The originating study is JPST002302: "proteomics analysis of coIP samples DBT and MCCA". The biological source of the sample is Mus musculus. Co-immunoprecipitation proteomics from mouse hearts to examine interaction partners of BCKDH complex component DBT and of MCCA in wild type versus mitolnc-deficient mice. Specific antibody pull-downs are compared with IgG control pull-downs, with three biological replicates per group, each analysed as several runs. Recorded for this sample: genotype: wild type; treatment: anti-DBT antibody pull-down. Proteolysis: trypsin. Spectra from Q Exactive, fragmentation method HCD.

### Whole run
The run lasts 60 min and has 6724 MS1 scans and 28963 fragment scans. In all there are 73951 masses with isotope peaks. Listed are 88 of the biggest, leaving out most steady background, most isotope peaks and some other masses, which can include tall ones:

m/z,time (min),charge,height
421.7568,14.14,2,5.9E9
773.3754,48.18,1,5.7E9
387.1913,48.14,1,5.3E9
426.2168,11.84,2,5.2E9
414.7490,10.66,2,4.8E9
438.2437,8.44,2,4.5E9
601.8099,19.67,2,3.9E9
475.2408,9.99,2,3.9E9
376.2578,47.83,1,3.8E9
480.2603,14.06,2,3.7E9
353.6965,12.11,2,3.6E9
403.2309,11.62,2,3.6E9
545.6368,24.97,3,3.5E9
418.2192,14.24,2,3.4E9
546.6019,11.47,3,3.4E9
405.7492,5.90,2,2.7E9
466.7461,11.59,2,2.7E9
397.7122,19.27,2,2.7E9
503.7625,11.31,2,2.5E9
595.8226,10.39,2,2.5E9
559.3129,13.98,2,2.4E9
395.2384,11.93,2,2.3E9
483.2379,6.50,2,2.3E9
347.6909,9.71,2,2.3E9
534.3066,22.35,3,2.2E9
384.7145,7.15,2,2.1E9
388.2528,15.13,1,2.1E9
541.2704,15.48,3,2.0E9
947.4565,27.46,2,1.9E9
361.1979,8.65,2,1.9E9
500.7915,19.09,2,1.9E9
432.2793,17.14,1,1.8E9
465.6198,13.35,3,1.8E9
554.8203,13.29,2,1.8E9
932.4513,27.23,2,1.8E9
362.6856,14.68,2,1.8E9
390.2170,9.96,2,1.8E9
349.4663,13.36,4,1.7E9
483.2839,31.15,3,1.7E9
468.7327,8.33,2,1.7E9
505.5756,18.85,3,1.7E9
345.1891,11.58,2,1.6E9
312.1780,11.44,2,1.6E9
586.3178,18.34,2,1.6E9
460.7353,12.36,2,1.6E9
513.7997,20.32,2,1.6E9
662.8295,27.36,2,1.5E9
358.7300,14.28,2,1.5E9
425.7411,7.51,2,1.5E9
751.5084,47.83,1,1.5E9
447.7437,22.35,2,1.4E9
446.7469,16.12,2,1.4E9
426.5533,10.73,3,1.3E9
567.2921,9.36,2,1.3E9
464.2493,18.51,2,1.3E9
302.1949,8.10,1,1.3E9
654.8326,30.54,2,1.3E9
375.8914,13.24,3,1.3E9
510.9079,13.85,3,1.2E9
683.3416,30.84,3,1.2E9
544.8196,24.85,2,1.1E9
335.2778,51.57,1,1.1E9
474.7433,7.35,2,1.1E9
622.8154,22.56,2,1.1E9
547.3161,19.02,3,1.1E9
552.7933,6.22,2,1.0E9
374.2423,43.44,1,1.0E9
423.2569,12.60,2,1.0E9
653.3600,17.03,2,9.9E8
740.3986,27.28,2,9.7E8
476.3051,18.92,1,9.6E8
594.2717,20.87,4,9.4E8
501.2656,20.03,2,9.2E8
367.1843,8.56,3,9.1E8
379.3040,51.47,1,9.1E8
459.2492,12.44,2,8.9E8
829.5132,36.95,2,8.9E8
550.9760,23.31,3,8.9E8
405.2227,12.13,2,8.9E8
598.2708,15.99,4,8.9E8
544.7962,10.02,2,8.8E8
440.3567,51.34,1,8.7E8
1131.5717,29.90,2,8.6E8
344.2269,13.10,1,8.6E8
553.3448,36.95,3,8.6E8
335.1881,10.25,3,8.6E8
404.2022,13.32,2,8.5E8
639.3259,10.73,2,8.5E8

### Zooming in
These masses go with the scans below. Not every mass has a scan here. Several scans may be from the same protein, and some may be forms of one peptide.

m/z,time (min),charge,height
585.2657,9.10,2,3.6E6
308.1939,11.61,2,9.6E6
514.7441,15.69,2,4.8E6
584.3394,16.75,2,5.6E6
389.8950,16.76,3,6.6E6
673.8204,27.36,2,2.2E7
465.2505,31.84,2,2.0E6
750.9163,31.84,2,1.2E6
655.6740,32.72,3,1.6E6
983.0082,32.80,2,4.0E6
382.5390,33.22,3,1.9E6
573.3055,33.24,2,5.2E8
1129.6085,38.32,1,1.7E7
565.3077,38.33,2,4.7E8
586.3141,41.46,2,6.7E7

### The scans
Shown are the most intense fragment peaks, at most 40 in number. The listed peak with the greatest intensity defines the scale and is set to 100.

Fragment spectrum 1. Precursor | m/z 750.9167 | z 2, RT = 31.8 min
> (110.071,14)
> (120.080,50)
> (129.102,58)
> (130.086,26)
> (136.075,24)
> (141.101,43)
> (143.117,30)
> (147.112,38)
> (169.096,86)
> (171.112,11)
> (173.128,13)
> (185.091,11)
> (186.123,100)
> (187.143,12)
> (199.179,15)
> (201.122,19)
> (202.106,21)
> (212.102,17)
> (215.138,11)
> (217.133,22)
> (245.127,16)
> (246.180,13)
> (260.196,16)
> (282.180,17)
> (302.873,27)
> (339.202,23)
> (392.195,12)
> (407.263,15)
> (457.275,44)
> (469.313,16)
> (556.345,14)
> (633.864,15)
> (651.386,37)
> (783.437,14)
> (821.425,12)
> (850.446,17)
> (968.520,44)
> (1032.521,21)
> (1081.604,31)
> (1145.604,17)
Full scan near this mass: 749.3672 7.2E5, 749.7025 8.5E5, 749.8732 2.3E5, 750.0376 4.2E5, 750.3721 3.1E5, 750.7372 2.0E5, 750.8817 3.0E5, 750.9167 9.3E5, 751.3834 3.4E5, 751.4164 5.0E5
Ranked matches:
1. GIK(+57.02)LSFM(+15.99)PFFLK (medium, 75%)
Ion assignments: 147.112 y1 | 260.196 y2 | 407.263 y3 | 651.386 y5 | 1032.521 y8 | 1145.604 y9 | 171.112 b2 | 469.313 b4 | 556.345 b5 | 850.446 b7 | 129.102 y1-H2O | 130.086 y1-NH3 | 968.520 y8-CH4SO | 1081.604 y9-CH4SO | 339.202 b3-NH3 | 143.117 a2 | 392.195 int(PFF) | 120.080 immonium F

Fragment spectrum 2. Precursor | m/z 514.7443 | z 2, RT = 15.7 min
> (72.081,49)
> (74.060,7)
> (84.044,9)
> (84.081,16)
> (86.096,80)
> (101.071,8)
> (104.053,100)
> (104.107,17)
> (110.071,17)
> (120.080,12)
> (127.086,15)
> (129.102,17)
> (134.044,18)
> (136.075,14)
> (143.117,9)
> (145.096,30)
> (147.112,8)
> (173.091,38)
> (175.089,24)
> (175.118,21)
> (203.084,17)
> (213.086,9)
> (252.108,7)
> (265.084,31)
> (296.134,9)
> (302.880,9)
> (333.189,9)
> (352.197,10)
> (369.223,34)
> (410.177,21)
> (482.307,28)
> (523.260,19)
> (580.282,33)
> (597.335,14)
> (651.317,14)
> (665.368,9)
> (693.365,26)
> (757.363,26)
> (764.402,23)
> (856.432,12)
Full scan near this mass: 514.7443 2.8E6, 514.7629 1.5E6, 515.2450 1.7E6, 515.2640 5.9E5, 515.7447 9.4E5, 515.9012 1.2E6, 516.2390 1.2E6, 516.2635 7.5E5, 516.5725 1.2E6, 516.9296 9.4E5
Ranked matches:
1. ASHNIGIAMD (high, 99%)
Ion assignments: 134.044 y1 | 265.084 y2 | 296.134 b3 | 410.177 b4 | 523.260 b5 | 580.282 b6 | 693.365 b7 | 764.402 b8 | 665.368 a7 | 175.089 int(AM-CO) | 203.084 int(AM) | 252.108 int(HN) | 86.096 immonium L/I | 104.053 immonium M | 110.071 immonium H

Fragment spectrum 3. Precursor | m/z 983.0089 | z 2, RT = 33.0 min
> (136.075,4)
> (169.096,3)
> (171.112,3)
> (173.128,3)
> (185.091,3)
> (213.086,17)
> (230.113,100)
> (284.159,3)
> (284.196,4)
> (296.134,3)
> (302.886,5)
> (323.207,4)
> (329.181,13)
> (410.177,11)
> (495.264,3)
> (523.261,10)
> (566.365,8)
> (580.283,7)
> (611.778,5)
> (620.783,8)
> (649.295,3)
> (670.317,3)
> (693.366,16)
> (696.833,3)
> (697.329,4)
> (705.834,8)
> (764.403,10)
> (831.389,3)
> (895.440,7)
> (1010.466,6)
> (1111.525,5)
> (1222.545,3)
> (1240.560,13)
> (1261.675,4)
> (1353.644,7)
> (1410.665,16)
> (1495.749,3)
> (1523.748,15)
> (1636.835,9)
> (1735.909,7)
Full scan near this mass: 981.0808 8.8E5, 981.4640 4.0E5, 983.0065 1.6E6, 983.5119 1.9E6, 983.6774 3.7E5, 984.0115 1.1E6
Relative to scan 2, the neutral mass is about 936.53 Da heavier. Recurring here: scan 2's b3, b4, b5, b6, b7 and b8.
Ranked matches:
1. ASHNIGIAMDTELGLIVPN (high, 99%)
Ion assignments: 230.113 y2 | 329.181 y3 | 296.134 b3 | 410.177 b4 | 523.261 b5 | 580.283 b6 | 693.366 b7 | 764.403 b8 | 895.440 b9 | 1010.466 b10 | 1111.525 b11 | 1240.560 b12 | 620.783 b12²⁺ | 1353.644 b13 | 1410.665 b14 | 705.834 b14²⁺ | 1523.748 b15 | 1636.835 b16 | 1735.909 b17 | 213.086 y2-NH3 | 1222.545 b12-H2O | 611.778 b12-H2O²⁺ | 696.833 b14-H2O²⁺ | 697.329 b14-NH3²⁺ | 495.264 a5 | 1495.749 a15 | 171.112 int(IG) | 284.196 int(IGI)

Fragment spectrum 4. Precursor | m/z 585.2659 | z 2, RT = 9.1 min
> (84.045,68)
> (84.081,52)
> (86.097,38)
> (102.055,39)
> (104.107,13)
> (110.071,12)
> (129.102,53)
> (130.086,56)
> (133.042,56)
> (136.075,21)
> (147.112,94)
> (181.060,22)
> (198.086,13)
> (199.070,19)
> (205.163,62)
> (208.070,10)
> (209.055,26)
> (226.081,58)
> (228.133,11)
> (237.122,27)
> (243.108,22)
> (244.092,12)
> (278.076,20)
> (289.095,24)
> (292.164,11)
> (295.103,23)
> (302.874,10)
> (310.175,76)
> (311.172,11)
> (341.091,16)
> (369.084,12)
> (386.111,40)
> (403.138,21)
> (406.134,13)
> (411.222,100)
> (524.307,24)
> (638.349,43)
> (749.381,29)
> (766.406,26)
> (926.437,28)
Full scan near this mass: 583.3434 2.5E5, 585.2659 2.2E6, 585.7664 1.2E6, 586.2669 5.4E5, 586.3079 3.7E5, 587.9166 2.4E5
Ranked matches:
1. ENC(+57.02)QNITYK (high, 99%)
Ion assignments: 147.112 y1 | 310.175 y2 | 411.222 y3 | 524.307 y4 | 638.349 y5 | 766.406 y6 | 926.437 y7 | 244.092 b2 | 129.102 y1-H2O | 130.086 y1-NH3 | 292.164 y2-H2O | 749.381 y6-NH3 | 226.081 b2-H2O | 386.111 b3-H2O | 102.055 a1 | 228.133 int(NI) | 243.108 int(QN) | 289.095 int(C(+57.02)Q) | 403.138 int(NC(+57.02)Q) | 84.045 immonium E-H2O | 84.081 immonium K-NH3 | 86.097 immonium L/I | 133.042 immonium C(cam) | 136.075 immonium Y

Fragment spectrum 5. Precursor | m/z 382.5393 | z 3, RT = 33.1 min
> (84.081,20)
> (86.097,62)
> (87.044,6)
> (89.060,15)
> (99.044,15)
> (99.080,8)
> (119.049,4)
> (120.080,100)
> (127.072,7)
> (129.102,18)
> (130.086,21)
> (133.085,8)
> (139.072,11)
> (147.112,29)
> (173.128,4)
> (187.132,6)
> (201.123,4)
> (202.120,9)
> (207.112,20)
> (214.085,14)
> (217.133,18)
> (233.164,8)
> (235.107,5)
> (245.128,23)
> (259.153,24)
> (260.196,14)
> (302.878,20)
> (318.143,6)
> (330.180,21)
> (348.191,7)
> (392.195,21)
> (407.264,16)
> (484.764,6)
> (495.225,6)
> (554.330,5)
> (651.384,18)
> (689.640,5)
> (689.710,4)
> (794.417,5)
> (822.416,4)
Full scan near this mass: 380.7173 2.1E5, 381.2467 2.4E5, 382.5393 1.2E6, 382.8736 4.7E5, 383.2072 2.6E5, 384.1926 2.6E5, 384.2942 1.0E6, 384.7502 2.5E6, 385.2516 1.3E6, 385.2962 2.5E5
Ranked matches:
1. LSFM(+15.99)PFFLK (high, 99%)
Ion assignments: 147.112 y1 | 260.196 y2 | 407.264 y3 | 554.330 y4 | 651.384 y5 | 201.123 b2 | 348.191 b3 | 495.225 b4 | 129.102 y1-H2O | 130.086 y1-NH3 | 330.180 b3-H2O | 822.416 b7-CH4SO | 173.128 a2 | 207.112 int(SF-CO) | 217.133 int(PF-CO) | 235.107 int(SF) | 245.128 int(PF) | 392.195 int(PFF) | 84.081 immonium K-NH3 | 86.097 immonium L/I | 120.080 immonium F

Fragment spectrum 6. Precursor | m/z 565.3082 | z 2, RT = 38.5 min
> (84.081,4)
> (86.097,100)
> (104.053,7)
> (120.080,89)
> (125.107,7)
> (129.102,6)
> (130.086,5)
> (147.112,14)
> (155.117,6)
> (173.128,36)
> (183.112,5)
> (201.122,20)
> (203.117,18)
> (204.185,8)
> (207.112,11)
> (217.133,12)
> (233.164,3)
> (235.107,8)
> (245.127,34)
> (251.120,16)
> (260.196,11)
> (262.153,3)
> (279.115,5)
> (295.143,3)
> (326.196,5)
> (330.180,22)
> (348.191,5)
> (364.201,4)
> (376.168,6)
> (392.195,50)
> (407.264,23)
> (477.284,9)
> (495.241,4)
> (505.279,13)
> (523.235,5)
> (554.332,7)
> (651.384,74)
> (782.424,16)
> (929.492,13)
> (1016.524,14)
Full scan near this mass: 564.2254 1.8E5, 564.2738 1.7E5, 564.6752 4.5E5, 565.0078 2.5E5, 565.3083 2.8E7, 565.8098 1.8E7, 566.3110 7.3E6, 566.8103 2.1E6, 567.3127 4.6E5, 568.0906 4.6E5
Relative to scan 5, the neutral mass is about 15.99 Da lighter. Recurring here: scan 5's b2, b3, y1, y2, y3, y4 and y5.
Ranked matches:
1. LSFMPFFLK (high, 99%)
Ion assignments: 147.112 y1 | 260.196 y2 | 407.264 y3 | 554.332 y4 | 651.384 y5 | 326.196 y5²⁺ | 782.424 y6 | 929.492 y7 | 1016.524 y8 | 201.122 b2 | 348.191 b3 | 129.102 y1-H2O | 130.086 y1-NH3 | 183.112 b2-H2O | 330.180 b3-H2O | 173.128 a2 | 207.112 int(SF-CO) | 217.133 int(PF-CO) | 235.107 int(SF) | 245.127 int(PF) | 251.120 int(FM-CO) | 279.115 int(FM) | 295.143 int(FF) | 376.168 int(FMP) | 392.195 int(PFF) | 505.279 int(PFFL) | 523.235 int(FMPF) | 84.081 immonium K-NH3 | 86.097 immonium L/I | 104.053 immonium M | 120.080 immonium F

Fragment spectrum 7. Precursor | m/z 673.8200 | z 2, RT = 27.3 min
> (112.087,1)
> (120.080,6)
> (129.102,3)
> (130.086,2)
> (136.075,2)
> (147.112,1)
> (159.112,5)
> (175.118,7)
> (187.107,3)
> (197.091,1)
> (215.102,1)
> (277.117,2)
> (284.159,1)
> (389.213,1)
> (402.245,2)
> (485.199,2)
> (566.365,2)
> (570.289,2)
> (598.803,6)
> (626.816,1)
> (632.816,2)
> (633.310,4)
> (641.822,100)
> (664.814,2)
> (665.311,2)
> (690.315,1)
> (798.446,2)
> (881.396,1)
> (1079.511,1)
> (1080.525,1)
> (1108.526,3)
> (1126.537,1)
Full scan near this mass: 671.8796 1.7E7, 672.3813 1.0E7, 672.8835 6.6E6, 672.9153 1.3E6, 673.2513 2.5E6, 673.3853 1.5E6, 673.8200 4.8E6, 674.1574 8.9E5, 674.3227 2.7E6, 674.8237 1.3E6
Ranked matches: unknown

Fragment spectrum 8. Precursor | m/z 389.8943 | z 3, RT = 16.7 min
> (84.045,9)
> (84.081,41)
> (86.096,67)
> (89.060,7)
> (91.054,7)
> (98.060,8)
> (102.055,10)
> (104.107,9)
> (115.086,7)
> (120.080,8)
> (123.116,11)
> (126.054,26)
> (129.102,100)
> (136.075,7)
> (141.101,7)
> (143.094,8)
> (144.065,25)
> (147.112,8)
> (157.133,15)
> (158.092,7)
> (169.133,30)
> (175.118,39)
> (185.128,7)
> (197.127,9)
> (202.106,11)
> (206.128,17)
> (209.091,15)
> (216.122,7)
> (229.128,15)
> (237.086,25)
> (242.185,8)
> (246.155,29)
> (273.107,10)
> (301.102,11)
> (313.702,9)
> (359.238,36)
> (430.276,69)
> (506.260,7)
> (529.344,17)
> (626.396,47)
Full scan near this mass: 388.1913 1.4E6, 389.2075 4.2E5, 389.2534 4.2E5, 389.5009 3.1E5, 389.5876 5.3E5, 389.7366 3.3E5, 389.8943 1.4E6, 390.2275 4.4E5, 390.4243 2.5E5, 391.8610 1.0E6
Ranked matches:
1. (+42.01)-EELKPVALAR (fairly high, 85%)
Ion assignments: 175.118 y1 | 246.155 y2 | 359.238 y3 | 430.276 y4 | 529.344 y5 | 626.396 y6 | 313.702 y6²⁺ | 301.102 b2 | 158.092 y1-NH3 | 229.128 y2-NH3 | 144.065 a1 | 273.107 a2 | 157.133 int(AL-CO) | 169.133 int(PV-CO) | 185.128 int(AL) | 197.127 int(PV) | 242.185 int(LK) | 84.045 immonium E-H2O | 84.081 immonium K-NH3 | 86.096 immonium L/I | 102.055 immonium E

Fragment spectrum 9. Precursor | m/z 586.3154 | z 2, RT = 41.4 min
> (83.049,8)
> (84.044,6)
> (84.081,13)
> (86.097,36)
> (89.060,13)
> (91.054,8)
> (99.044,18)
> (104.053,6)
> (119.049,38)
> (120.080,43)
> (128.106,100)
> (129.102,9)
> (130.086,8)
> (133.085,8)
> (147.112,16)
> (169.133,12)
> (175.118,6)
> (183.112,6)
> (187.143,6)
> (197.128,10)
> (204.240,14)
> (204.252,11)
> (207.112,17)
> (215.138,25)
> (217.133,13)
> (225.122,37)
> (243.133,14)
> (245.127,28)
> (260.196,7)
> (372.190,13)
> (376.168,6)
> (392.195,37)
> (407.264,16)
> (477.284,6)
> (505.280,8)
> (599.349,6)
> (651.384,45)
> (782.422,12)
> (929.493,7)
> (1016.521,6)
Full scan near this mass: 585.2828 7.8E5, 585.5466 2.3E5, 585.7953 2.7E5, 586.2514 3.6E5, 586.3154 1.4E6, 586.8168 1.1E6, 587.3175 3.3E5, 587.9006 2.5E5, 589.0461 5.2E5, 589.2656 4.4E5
Against scan 6, this peptide measures about 42.01 Da heavier. Shared peaks include that scan's y1, y2, y3, y5, y6, y7 and y8. Moved by the same mass: that scan's b2 to 243.133.
Ranked matches:
1. (+42.01)-LSFMPFFLK (fairly high, 90%)
Ion assignments: 147.112 y1 | 260.196 y2 | 407.264 y3 | 651.384 y5 | 782.422 y6 | 929.493 y7 | 1016.521 y8 | 243.133 b2 | 129.102 y1-H2O | 130.086 y1-NH3 | 225.122 b2-H2O | 372.190 b3-H2O | 128.106 a1 | 215.138 a2 | 217.133 int(PF-CO) | 245.127 int(PF) | 376.168 int(FMP) | 392.195 int(PFF) | 505.280 int(PFFL) | 84.081 immonium K-NH3 | 86.097 immonium L/I | 104.053 immonium M | 120.080 immonium F

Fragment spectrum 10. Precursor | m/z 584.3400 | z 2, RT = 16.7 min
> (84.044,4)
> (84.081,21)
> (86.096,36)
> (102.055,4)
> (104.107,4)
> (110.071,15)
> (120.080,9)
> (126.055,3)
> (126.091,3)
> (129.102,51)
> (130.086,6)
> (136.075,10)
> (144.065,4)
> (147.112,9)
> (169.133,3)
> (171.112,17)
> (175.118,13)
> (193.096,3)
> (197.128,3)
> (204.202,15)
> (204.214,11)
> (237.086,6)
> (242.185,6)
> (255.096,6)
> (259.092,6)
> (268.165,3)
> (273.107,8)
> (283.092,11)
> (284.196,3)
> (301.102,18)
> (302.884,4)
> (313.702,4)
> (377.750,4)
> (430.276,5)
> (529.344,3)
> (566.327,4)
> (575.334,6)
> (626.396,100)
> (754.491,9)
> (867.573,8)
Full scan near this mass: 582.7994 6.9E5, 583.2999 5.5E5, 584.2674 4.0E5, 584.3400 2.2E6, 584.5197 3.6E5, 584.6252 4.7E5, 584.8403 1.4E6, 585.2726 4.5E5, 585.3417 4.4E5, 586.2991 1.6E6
The same neutral mass as scan 8, at another charge and at about the same time. Recurring here: scan 8's b2, y1, y4, y5, y6 and y6²⁺.
Ranked matches:
1. (+42.01)-EELKPVALAR (medium, 75%)
Ion assignments: 175.118 y1 | 430.276 y4 | 529.344 y5 | 626.396 y6 | 313.702 y6²⁺ | 754.491 y7 | 377.750 y7²⁺ | 867.573 y8 | 301.102 b2 | 283.092 b2-H2O | 144.065 a1 | 273.107 a2 | 575.334 precursor-H2O²⁺ | 169.133 int(PV-CO) | 171.112 int(VA) | 197.128 int(PV) | 242.185 int(LK) | 268.165 int(PVA) | 284.196 int(VAL) | 84.044 immonium E-H2O | 84.081 immonium K-NH3 | 86.096 immonium L/I | 102.055 immonium E

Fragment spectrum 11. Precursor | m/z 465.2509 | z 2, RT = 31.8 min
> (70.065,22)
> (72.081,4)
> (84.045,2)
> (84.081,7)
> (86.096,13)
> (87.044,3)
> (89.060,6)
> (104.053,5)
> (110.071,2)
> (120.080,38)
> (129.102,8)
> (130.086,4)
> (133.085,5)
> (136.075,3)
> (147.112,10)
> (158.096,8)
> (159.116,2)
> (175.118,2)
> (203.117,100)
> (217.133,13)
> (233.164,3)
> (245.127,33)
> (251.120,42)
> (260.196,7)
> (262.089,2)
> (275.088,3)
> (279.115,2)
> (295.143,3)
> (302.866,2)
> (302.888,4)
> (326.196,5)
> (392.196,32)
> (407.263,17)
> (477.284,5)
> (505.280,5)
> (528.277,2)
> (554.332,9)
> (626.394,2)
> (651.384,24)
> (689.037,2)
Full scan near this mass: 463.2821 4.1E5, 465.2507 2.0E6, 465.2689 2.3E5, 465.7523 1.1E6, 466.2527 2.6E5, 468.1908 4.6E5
Against scan 6, this peptide measures about 200.11 Da lighter. Shared peaks include that scan's y1, y2, y3, y4, y5 and y5²⁺.
Ranked matches:
1. FMPFFLK (high, 99%)
Ion assignments: 147.112 y1 | 260.196 y2 | 407.263 y3 | 554.332 y4 | 651.384 y5 | 326.196 y5²⁺ | 279.115 b2 | 129.102 y1-H2O | 130.086 y1-NH3 | 251.120 a2 | 217.133 int(PF-CO) | 245.127 int(PF) | 295.143 int(FF) | 392.196 int(PFF) | 505.280 int(PFFL) | 70.065 immonium P | 84.081 immonium K-NH3 | 86.096 immonium L/I | 104.053 immonium M | 120.080 immonium F

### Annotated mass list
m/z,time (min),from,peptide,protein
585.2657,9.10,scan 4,ENC(+57.02)QNITYK,Dbt
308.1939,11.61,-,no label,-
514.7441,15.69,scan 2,ASHNIGIAMD,Dbt
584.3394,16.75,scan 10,(+42.01)-EELKPVALAR (uncertain),"Dbt, if the peptide is right"
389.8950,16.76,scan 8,(+42.01)-EELKPVALAR,Dbt
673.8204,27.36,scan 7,no label,-
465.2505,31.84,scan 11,FMPFFLK,Dbt
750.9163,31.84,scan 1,GIK(+57.02)LSFM(+15.99)PFFLK (uncertain),"Dbt, if the peptide is right"
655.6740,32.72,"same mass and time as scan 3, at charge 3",ASHNIGIAMDTELGLIVPN,Dbt
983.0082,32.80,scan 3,ASHNIGIAMDTELGLIVPN,Dbt
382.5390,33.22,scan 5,LSFM(+15.99)PFFLK,Dbt
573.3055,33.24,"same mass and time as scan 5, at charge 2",LSFM(+15.99)PFFLK,Dbt
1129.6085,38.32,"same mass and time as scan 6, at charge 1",LSFMPFFLK,Dbt
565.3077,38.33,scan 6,LSFMPFFLK,Dbt
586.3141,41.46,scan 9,(+42.01)-LSFMPFFLK,Dbt

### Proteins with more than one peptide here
- Scans 2, 3, 4, 5, 6, 8, 9 and 11: 6 peptides of Lipoamide acyltransferase component of branched-chain alpha-keto acid dehydrogenase complex, mitochondrial (Dbt, P53395). These scans cover residues 292-301, 305-313 and 331-358 of its 482 residues. Scans 1 and 10 may belong here too.